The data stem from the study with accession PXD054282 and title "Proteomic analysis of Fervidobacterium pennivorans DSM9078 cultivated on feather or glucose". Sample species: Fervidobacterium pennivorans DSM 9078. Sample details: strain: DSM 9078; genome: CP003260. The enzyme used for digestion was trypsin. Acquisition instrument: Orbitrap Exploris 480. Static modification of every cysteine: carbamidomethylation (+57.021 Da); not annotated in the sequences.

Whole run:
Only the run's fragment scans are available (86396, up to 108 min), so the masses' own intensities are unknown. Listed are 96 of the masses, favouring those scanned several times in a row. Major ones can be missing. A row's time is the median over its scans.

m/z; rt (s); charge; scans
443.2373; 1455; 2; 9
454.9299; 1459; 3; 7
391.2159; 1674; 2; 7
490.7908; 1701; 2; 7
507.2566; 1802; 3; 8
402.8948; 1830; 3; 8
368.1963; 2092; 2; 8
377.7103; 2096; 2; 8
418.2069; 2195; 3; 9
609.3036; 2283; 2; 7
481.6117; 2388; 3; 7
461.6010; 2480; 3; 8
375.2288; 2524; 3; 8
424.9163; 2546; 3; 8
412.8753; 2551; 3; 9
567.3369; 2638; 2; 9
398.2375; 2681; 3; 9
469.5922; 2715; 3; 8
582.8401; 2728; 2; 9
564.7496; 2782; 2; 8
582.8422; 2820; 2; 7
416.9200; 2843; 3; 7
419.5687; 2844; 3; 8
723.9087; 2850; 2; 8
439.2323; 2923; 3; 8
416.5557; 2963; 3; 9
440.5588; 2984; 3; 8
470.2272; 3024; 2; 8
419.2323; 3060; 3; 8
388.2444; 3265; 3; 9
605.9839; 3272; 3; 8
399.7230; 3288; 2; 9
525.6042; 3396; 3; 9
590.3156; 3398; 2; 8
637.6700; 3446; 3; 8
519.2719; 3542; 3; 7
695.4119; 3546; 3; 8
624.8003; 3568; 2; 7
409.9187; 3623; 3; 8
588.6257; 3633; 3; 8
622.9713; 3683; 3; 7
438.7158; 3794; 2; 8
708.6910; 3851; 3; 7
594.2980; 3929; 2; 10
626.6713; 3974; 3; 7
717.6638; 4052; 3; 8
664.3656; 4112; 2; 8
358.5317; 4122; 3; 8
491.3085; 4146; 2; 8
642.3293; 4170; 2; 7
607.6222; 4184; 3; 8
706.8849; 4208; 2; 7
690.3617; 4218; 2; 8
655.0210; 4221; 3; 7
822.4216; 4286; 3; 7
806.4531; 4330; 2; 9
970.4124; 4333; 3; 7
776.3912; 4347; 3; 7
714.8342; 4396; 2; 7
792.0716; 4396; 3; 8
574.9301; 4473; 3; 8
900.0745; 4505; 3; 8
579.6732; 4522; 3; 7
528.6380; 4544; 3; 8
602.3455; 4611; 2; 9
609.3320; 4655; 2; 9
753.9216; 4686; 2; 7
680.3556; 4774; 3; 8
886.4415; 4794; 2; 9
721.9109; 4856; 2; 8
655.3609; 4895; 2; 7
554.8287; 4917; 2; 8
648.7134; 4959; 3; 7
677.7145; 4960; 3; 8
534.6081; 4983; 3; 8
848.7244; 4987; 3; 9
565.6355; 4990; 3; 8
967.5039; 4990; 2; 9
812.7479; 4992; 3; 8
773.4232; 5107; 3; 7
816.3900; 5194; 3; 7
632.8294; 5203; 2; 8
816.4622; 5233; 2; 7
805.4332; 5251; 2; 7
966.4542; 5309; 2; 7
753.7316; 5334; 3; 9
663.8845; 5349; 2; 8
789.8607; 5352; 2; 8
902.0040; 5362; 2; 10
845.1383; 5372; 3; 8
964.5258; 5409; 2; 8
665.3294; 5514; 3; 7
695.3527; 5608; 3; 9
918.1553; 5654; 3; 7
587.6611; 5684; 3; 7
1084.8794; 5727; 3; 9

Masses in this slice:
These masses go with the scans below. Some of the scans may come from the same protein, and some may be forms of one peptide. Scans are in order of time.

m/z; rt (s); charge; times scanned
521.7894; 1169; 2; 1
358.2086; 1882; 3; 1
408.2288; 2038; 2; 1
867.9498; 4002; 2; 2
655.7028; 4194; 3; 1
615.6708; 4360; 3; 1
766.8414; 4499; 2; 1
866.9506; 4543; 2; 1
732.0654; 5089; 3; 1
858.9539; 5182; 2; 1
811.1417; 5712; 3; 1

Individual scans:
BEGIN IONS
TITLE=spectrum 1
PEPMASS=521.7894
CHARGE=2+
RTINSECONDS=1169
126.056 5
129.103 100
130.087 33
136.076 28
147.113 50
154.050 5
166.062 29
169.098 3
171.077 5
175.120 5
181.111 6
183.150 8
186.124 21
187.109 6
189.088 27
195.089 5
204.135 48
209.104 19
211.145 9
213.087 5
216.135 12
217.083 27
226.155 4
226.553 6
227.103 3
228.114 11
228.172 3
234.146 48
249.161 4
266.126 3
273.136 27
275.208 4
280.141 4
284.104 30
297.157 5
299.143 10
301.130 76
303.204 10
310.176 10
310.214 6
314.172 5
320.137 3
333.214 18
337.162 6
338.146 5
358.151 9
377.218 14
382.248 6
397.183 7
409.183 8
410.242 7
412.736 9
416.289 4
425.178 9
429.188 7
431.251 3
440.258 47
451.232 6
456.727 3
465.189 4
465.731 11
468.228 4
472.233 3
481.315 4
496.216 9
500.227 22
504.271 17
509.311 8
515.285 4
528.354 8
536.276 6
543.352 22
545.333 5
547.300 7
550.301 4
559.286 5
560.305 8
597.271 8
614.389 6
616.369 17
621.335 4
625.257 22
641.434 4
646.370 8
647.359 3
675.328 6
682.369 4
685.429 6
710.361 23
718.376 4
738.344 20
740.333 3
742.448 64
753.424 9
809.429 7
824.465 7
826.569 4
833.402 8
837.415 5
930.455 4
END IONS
Peptide: YHGAAPIVSK
How sure: 99%
Peak labels: 129.103 y(1)-H2O, 130.087 y(1)-NH3, 136.076 Y immonium, 147.113 y(1), 169.098 AP internal, 187.109 VS internal, 195.089 HG internal, 216.135 y(2)-H2O, 234.146 y(2), 266.126 HGA internal, 273.136 a(2), 297.157 GAAP internal, 299.143 b(6)^2, 301.130 b(2), 310.214 PIV internal, 333.214 y(3), 337.162 HGAA internal, 358.151 b(3), 429.188 b(4), 431.251 y(9)-H2O^2, 440.258 y(9)^2, 472.233 a(5), 500.227 b(5), 543.352 y(5), 614.389 y(6), 682.369 a(7), 685.429 y(7), 710.361 b(7), 742.448 y(8), 809.429 b(8)
Likely interfering peptide: LPDGTPTQSK, charge 2, m/z 522.27; its peaks: 211.145 b(2), 560.305 y(5), 718.376 y(7), 833.402 y(8), 930.455 y(9)

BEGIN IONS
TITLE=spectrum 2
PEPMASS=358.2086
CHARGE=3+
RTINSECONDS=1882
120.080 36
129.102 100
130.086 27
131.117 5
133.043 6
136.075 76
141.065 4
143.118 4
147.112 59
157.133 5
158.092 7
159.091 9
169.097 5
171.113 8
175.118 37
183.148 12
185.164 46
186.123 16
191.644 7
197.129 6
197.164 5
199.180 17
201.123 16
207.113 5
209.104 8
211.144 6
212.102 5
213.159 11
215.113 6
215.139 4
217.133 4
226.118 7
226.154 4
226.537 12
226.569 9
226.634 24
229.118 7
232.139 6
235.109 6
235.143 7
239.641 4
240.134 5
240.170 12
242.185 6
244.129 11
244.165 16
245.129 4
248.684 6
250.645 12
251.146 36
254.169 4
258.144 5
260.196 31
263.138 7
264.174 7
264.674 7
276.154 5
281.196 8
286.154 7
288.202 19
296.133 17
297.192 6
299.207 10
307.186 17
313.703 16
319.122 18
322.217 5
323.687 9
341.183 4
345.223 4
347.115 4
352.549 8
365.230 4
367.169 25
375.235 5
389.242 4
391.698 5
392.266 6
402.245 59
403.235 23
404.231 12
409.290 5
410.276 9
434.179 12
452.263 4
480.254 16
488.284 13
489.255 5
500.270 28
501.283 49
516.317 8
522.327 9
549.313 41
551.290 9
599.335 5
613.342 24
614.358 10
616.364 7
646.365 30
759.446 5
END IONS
Peptide: SAHAIAYVIK
How sure: 98%
Peak labels: 129.102 y(1)-H2O, 130.086 y(1)-NH3, 136.075 Y immonium, 141.065 b(2)-H2O, 147.112 y(1), 242.185 y(2)-H2O, 260.196 y(2), 296.133 b(3), 367.169 b(4), 389.242 y(7)^2, 452.263 a(5), 480.254 b(5), 522.327 y(4), 551.290 b(6)

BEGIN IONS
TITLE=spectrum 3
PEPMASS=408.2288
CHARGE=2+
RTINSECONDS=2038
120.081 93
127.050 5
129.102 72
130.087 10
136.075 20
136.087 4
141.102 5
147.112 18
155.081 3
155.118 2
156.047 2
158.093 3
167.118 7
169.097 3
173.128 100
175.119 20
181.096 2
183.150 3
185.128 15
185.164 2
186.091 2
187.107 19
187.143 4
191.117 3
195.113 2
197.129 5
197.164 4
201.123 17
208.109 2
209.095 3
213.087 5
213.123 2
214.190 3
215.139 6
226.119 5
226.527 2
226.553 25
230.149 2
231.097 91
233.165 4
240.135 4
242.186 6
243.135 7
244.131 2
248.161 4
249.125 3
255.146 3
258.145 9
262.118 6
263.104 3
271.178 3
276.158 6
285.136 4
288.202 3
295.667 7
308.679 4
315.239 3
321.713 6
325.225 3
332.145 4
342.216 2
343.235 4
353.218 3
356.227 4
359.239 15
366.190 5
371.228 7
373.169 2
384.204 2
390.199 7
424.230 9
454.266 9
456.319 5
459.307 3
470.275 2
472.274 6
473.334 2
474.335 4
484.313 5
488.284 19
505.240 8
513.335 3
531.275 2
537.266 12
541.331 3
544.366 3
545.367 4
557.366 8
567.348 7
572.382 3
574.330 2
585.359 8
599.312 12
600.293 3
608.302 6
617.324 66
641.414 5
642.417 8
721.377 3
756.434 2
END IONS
Peptide: unknown

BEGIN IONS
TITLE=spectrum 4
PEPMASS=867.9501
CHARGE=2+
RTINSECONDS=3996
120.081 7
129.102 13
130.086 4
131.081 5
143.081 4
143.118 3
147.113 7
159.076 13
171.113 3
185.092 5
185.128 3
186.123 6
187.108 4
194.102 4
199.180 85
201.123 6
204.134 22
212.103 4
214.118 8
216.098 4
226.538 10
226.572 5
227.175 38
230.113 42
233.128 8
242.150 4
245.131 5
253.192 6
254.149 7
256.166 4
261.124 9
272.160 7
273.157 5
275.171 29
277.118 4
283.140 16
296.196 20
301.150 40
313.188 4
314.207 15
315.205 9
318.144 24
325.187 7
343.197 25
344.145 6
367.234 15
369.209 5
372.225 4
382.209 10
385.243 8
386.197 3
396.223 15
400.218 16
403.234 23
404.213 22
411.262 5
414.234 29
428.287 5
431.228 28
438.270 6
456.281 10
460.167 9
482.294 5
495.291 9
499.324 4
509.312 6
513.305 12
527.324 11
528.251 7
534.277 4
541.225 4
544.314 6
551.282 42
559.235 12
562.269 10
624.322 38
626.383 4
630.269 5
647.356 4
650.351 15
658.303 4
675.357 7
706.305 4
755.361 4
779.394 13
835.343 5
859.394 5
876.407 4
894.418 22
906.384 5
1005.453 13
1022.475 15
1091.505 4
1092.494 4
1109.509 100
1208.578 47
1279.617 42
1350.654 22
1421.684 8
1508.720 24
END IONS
Peptide: LISAAAVSQDEVFEAGK
How sure: 99%
Peak labels: 120.081 F immonium, 129.102 y(1)-H2O, 130.086 y(1)-NH3, 131.081 SA-CO internal, 143.081 AA internal, 143.118 AV-CO internal, 147.113 y(1), 159.076 SA internal, 171.113 AV internal, 186.123 y(2)-H2O, 187.108 y(2)-NH3, 199.180 a(2), 201.123 IS internal, 204.134 y(2), 212.103 SAA-H2O internal, 214.118 AAA internal, 216.098 SQ internal, 227.175 b(2), 230.113 SAA internal, 242.150 AAV internal, 254.149 ISA-H2O internal, 272.160 ISA internal, 275.171 y(3), 277.118 FE internal, 296.196 b(3)-H2O, 301.150 SAAA internal, 313.188 AAAV internal, 314.207 b(3), 343.197 ISAA internal, 344.145 DEV internal, 367.234 b(4)-H2O, 385.243 b(4), 404.213 y(4), 428.287 a(5), 438.270 b(5)-H2O, 456.281 b(5), 460.167 SQDE internal, 509.312 b(6)-H2O, 551.282 y(5), 626.383 b(7), 650.351 y(6), 779.394 y(7), 876.407 y(8)-H2O, 894.418 y(8), 1005.453 y(9)-NH3, 1022.475 y(9), 1091.505 y(10)-H2O, 1109.509 y(10), 1208.578 y(11), 1279.617 y(12), 1350.654 y(13), 1421.684 y(14), 1508.720 y(15)

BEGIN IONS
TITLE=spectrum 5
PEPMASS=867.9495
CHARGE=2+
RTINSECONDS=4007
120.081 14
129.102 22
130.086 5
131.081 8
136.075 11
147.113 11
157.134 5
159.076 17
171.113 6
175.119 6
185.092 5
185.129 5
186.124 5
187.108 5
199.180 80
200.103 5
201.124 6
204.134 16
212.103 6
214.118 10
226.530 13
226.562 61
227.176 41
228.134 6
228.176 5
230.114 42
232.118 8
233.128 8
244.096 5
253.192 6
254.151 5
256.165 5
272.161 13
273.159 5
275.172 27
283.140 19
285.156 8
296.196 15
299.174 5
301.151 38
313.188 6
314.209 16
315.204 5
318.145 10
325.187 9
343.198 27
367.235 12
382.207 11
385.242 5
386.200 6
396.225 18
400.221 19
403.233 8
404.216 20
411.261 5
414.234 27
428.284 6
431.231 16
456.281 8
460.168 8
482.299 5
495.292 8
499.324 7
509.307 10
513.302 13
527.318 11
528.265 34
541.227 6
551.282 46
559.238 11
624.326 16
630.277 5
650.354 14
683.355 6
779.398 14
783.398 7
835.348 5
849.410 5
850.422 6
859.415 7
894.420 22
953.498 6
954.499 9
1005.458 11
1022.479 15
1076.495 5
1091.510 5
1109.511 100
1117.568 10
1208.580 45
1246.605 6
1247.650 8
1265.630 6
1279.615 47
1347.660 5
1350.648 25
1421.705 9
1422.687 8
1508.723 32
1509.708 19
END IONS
Same precursor as scan 4 and at about the same time. The peaks in common include scan 4's y(8), y(9), y(10), y(11), y(12), y(13), y(14) and y(15).
Peptide: LISAAAVSQDEVFEAGK
How sure: 99%
Peak labels: 120.081 F immonium, 129.102 y(1)-H2O, 130.086 y(1)-NH3, 131.081 SA-CO internal, 147.113 y(1), 159.076 SA internal, 171.113 AV internal, 186.124 y(2)-H2O, 187.108 y(2)-NH3, 199.180 a(2), 201.124 IS internal, 204.134 y(2), 212.103 SAA-H2O internal, 214.118 AAA internal, 227.176 b(2), 230.114 SAA internal, 254.151 ISA-H2O internal, 272.161 ISA internal, 275.172 y(3), 296.196 b(3)-H2O, 301.151 SAAA internal, 313.188 AAAV internal, 314.209 b(3), 343.198 ISAA internal, 367.235 b(4)-H2O, 385.242 b(4), 386.200 y(4)-H2O, 404.216 y(4), 428.284 a(5), 456.281 b(5), 460.168 SQDE internal, 499.324 a(6), 509.307 b(6)-H2O, 527.318 b(6), 551.282 y(5), 650.354 y(6), 779.398 y(7), 894.420 y(8), 1005.458 y(9)-NH3, 1022.479 y(9), 1091.510 y(10)-H2O, 1109.511 y(10), 1208.580 y(11), 1279.615 y(12), 1350.648 y(13), 1421.705 y(14), 1508.723 y(15)

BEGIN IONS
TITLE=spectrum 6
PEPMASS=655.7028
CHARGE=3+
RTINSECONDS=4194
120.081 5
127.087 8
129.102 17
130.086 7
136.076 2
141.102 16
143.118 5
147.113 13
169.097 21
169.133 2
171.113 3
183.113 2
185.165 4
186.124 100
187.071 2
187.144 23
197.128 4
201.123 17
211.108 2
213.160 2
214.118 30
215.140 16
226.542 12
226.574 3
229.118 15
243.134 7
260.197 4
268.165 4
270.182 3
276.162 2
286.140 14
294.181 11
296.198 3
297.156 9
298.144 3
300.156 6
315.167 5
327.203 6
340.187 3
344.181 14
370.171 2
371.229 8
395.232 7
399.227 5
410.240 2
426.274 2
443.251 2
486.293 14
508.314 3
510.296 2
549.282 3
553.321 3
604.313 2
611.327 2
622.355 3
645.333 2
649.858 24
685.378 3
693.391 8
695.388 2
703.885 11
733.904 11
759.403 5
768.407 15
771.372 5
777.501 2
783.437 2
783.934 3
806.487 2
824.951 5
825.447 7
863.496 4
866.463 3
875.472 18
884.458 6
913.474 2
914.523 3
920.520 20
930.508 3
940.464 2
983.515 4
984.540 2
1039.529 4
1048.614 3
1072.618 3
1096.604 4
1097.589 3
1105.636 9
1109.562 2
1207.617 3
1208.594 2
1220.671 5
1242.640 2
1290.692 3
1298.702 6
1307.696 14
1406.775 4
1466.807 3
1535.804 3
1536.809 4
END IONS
Peptide: VEGIVPAPESAHAIAYVIK with an M+1 precursor
How sure: 99%
Peak labels: 129.102 y(1)-H2O, 130.086 y(1)-NH3, 136.076 Y immonium, 147.113 y(1), 201.123 a(2), 211.108 b(2)-H2O, 229.118 b(2), 260.197 y(2), 286.140 b(3), 371.229 a(4), 399.227 b(4), 649.858 y(12)^2, 685.378 y(13)^2, 733.904 y(14)^2, 783.437 y(15)^2, 783.934 y(15)^2+i, 1072.618 y(10), 1298.702 y(12), 1466.807 y(14)

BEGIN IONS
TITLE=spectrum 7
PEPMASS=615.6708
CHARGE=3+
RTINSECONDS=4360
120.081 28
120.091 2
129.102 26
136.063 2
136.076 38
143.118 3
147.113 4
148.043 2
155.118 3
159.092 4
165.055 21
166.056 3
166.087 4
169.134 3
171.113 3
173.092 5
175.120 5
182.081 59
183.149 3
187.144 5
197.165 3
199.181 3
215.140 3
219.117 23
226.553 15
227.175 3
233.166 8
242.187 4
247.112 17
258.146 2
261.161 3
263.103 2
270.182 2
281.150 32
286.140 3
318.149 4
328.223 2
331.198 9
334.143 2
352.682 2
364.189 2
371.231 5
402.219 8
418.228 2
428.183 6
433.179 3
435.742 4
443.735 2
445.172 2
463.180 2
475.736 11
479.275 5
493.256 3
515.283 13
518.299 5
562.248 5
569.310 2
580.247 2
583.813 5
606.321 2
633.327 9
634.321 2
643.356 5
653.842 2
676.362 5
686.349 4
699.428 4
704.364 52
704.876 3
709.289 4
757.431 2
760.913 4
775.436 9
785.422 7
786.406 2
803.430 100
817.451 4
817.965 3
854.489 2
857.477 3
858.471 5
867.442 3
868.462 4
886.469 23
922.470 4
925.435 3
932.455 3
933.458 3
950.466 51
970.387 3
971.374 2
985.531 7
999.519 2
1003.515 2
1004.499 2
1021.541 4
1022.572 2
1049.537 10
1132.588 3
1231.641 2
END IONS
Peptide: KVLMNLFDGNVVPSPSK
How sure: 55%
Peak labels: 120.081 F immonium, 129.102 y(1)-H2O, 147.113 y(1), 258.146 y(5)^2, 331.198 y(3), 418.228 y(4), 515.283 y(5), 569.310 b(5)-NH3, 699.428 b(6), 999.519 y(10), 1132.588 b(10), 1231.641 b(11)

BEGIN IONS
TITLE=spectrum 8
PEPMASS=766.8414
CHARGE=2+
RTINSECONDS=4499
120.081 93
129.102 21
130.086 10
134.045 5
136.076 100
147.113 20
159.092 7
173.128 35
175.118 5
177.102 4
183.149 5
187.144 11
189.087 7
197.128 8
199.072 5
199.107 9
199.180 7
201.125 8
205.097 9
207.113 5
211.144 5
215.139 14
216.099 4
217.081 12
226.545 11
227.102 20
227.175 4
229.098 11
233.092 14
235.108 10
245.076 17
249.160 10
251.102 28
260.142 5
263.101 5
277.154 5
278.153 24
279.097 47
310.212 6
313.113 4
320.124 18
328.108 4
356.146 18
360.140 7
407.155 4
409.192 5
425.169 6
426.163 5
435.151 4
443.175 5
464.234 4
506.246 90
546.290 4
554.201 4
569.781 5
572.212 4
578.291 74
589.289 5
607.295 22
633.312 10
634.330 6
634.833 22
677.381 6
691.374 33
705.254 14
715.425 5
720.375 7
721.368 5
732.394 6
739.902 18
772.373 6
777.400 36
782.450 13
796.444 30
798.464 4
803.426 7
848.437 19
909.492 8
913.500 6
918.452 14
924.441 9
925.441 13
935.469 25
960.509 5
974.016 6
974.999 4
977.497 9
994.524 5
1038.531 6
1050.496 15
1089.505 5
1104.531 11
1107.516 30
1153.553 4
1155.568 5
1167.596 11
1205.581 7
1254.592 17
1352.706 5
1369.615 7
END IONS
Peptide: YDFGDSAGLTPMMK
How sure: 99%
Peak labels: 120.081 F immonium, 129.102 y(1)-H2O, 130.086 y(1)-NH3, 136.076 Y immonium, 147.113 y(1), 177.102 FG-CO internal, 199.107 TP internal, 205.097 FG internal, 216.099 SAG internal, 229.098 PM internal, 235.108 DF-CO internal, 251.102 a(2), 260.142 y(2)-H2O, 263.101 DF internal, 278.153 y(2), 279.097 b(2), 320.124 DFG internal, 360.140 PMM internal, 407.155 FGDS internal, 409.192 y(3), 426.163 b(3), 435.151 DFGD internal, 506.246 y(4), 589.289 y(5)-H2O, 607.295 y(5), 720.375 y(6), 777.400 y(7), 848.437 y(8), 935.469 y(9), 1050.496 y(10), 1089.505 y(11)-H2O, 1107.516 y(11), 1254.592 y(12), 1369.615 y(13)
Likely interfering peptide: LTLTWDAVSGQDVK, charge 2, m/z 766.90; its peaks: 215.139 b(2), 546.290 y(5), 803.426 y(8), 918.452 y(9), 1104.531 y(10), 1205.581 y(11)

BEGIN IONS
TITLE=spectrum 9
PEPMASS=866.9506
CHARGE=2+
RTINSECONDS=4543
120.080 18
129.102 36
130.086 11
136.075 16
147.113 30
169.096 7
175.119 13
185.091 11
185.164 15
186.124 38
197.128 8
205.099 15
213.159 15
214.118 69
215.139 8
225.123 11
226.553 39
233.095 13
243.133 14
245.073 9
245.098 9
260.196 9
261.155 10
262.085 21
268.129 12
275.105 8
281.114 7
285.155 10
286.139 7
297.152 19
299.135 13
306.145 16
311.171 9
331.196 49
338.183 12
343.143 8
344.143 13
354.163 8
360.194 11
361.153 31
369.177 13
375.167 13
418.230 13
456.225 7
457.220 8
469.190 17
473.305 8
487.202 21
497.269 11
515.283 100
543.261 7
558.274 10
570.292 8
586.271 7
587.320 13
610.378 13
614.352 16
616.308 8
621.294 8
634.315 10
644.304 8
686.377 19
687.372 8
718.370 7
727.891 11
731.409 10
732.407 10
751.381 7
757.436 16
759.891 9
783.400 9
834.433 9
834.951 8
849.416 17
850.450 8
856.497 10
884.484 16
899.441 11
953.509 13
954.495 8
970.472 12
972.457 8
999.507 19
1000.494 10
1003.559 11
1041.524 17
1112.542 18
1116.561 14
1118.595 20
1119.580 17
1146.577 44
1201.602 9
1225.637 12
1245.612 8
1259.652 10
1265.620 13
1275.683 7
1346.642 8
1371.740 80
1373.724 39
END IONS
Peptide: VLM[Oxidation]NLFDGNVVPSPSK
How sure: 99%
Peak labels: 120.080 F immonium, 129.102 y(1)-H2O, 130.086 y(1)-NH3, 147.113 y(1), 185.164 a(2), 213.159 b(2), 331.196 y(3), 360.194 b(3), 369.177 PSPS internal, 375.167 LM[Oxidation]N internal, 418.230 y(4), 456.225 b(4)-H2O, 497.269 y(5)-H2O, 515.283 y(5), 570.292 b(5)-NH3, 587.320 b(5), 614.352 y(6), 834.951 prec-CH4SO^2, 849.416 b(7), 884.484 y(9), 999.507 y(10), 1146.577 y(11), 1201.602 b(11)-NH3, 1259.652 y(12)

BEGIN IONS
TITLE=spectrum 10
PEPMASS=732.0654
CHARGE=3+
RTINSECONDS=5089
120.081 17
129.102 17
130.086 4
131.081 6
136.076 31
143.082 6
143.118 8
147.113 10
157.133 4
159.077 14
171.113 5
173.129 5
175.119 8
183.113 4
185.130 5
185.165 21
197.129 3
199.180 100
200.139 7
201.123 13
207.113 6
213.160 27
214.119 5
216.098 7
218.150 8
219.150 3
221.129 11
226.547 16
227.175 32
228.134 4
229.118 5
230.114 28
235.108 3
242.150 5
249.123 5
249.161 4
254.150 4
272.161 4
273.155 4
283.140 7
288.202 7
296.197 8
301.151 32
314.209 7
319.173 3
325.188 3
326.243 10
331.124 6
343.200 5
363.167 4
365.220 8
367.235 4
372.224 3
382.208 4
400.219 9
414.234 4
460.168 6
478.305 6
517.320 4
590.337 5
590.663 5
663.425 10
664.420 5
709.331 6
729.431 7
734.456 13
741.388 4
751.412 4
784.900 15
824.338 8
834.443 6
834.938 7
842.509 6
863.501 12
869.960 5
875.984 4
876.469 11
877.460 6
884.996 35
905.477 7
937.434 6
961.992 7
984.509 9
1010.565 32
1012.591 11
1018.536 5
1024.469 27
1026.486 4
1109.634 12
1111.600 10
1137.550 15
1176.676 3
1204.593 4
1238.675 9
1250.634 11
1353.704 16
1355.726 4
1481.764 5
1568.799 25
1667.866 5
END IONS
Relative to scan 4, this peptide measures about 459.29 Da heavier. The peaks in common include scan 4's b(2), b(3) and y(1). Shifted by that mass: scan 4's y(2) to 663.425 (y(6) here), y(3) to 734.456 (y(7) here), y(4) to 863.501 (y(8) here), y(5) to 1010.565 (y(9) here), y(6) to 1109.634 (y(10) here).
Peptide: LISAAAVSQDEVFEAGKLFAK
How sure: 99%
Peak labels: 120.081 F immonium, 129.102 y(1)-H2O, 130.086 y(1)-NH3, 131.081 SA-CO internal, 143.082 AA internal, 143.118 AV-CO internal, 147.113 y(1), 159.077 SA internal, 171.113 AV internal, 183.113 y(3)^2, 199.180 a(2), 200.139 y(2)-H2O, 201.123 y(2)-NH3, 214.119 AAA internal, 216.098 SQ internal, 218.150 y(2), 227.175 b(2), 229.118 EV internal, 230.114 SAA internal, 242.150 AAV internal, 254.150 ISA-H2O internal, 272.161 ISA internal, 296.197 b(3)-H2O, 301.151 SAAA internal, 314.209 b(3), 331.124 SQD internal, 343.200 ISAA internal, 365.220 y(3), 367.235 b(4)-H2O, 460.168 SQDE internal, 478.305 y(4), 663.425 y(6), 734.456 y(7), 741.388 y(13)^2, 784.900 y(14)^2, 834.443 y(15)^2, 834.938 y(15)^2+i, 863.501 y(8), 869.960 y(16)^2, 905.477 y(17)^2, 984.509 y(19)^2, 1010.565 y(9), 1109.634 y(10), 1238.675 y(11), 1353.704 y(12), 1481.764 y(13), 1568.799 y(14), 1667.866 y(15)
Likely interfering peptide: VIIISLDNFEGSR, charge 2, m/z 731.90; its peaks: 175.119 y(1), 213.160 b(2), 319.173 y(3), 326.243 b(3), 709.331 y(6), 937.434 y(8), 1024.469 y(9), 1137.550 y(10), 1250.634 y(11)

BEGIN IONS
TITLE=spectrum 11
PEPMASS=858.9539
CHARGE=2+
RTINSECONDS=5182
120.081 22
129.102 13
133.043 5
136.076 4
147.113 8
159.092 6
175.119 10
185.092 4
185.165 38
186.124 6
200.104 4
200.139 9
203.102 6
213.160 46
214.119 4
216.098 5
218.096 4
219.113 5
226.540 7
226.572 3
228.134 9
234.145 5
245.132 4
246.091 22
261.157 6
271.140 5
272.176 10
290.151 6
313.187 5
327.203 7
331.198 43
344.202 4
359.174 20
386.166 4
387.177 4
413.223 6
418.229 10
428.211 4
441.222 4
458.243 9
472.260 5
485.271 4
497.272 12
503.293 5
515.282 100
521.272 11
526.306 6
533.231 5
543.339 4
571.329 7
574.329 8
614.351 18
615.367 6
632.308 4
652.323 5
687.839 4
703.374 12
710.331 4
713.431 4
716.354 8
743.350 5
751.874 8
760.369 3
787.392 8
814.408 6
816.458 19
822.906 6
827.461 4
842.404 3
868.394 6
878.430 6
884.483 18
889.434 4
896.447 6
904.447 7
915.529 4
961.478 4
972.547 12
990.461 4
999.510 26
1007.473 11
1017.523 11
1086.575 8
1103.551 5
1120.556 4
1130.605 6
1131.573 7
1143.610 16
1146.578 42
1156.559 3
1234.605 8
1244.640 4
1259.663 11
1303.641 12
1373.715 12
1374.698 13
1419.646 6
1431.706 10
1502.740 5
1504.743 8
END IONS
Against scan 9, the neutral mass is about 15.99 Da lighter. Recurring here: that scan's y(3), y(4), y(5), y(6), y(9), y(10), y(11) and y(12). Moved by the same mass: that scan's b(3) to 344.202, b(5) to 571.329.
Peptide: VLMNLFDGNVVPSPSK
How sure: 99%
Peak labels: 120.081 F immonium, 129.102 y(1)-H2O, 147.113 y(1), 185.092 PS internal, 185.165 a(2), 186.124 NV-CO internal, 200.139 NL-CO internal, 213.160 b(2), 214.119 NV internal, 218.096 MN-CO internal, 228.134 NL internal, 234.145 y(2), 245.132 LM internal, 246.091 MN internal, 271.140 GNV internal, 313.187 y(3)-H2O, 331.198 y(3), 344.202 b(3), 359.174 LMN internal, 386.166 DGNV internal, 418.229 y(4), 458.243 b(4), 472.260 LMNL internal, 497.272 y(5)-H2O, 515.282 y(5), 571.329 b(5), 614.351 y(6), 827.461 y(8), 884.483 y(9), 999.510 y(10), 1103.551 b(10), 1146.578 y(11), 1259.663 y(12), 1373.715 y(13), 1504.743 y(14)

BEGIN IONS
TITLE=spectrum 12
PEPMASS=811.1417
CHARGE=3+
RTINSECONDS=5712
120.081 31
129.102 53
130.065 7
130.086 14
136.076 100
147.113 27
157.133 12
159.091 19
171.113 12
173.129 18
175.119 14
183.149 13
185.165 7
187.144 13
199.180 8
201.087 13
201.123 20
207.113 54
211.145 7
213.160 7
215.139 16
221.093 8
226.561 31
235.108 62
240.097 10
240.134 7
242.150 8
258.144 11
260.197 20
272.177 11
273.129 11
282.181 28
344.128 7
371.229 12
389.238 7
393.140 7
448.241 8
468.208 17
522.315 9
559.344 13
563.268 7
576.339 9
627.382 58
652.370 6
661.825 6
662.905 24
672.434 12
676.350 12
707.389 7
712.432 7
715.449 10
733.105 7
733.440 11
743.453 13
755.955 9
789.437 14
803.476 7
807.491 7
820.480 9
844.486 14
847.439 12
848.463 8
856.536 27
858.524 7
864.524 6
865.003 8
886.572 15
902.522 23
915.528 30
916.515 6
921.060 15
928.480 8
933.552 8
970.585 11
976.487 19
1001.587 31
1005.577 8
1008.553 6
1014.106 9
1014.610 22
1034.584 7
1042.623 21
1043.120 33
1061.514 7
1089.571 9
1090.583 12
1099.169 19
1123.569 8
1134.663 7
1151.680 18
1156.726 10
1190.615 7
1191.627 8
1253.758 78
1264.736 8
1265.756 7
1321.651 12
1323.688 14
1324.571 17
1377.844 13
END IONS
Peptide: YALGSVLNHVLLHQTIIGLELK
How sure: 99%
Peak labels: 129.102 y(1)-H2O, 130.086 y(1)-NH3, 136.076 Y immonium, 147.113 y(1), 207.113 a(2), 235.108 b(2), 240.134 LGS-H2O internal, 242.150 ALG internal, 258.144 LGS internal, 260.197 y(2), 371.229 y(3)-H2O, 389.238 y(3), 559.344 y(5), 576.339 y(10)^2, 672.434 y(6), 733.105 y(20)^3, 733.440 y(20)^3+i, 807.491 y(14)^2, 864.524 y(15)^2, 886.572 y(8), 921.060 y(16)^2, 970.585 y(17)^2, 1005.577 y(18)-NH3^2, 1014.106 y(18)^2, 1014.610 y(9), 1042.623 y(19)^2, 1043.120 y(19)^2+i, 1099.169 y(20)^2, 1134.663 y(21)^2, 1151.680 y(10), 1377.844 y(12)
Likely interfering peptide: YGGDEVVLIIDSVDK, charge 2, m/z 811.42; its peaks: 221.093 b(2), 393.140 b(4), 448.241 y(4), 563.268 y(5), 676.350 y(6), 789.437 y(7), 902.522 y(8), 1001.587 y(9)

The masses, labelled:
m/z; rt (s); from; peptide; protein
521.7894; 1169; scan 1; YHGAAPIVSK; trpB
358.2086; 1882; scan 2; SAHAIAYVIK; trpB
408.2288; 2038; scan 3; unassigned; -
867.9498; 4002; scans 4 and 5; LISAAAVSQDEVFEAGK; trpB
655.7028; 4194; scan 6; VEGIVPAPESAHAIAYVIK with an M+1 precursor; trpB
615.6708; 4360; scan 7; KVLMNLFDGNVVPSPSK (uncertain); trpB, if the peptide is right
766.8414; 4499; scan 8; YDFGDSAGLTPMMK; trpB
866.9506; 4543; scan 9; VLM[Oxidation]NLFDGNVVPSPSK; trpB
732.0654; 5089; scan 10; LISAAAVSQDEVFEAGKLFAK; trpB
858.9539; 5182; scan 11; VLMNLFDGNVVPSPSK; trpB
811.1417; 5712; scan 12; YALGSVLNHVLLHQTIIGLELK; trpB

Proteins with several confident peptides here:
- Scans 1, 2, 4, 5, 6, 8, 9, 10, 11 and 12: 8 peptides of Tryptophan synthase beta chain (trpB, H9UCU6). These scans cover residues 172-187, 222-243, 303-316, 336-345 and 351-390 of its 426 residues. Scan 7 may belong here too.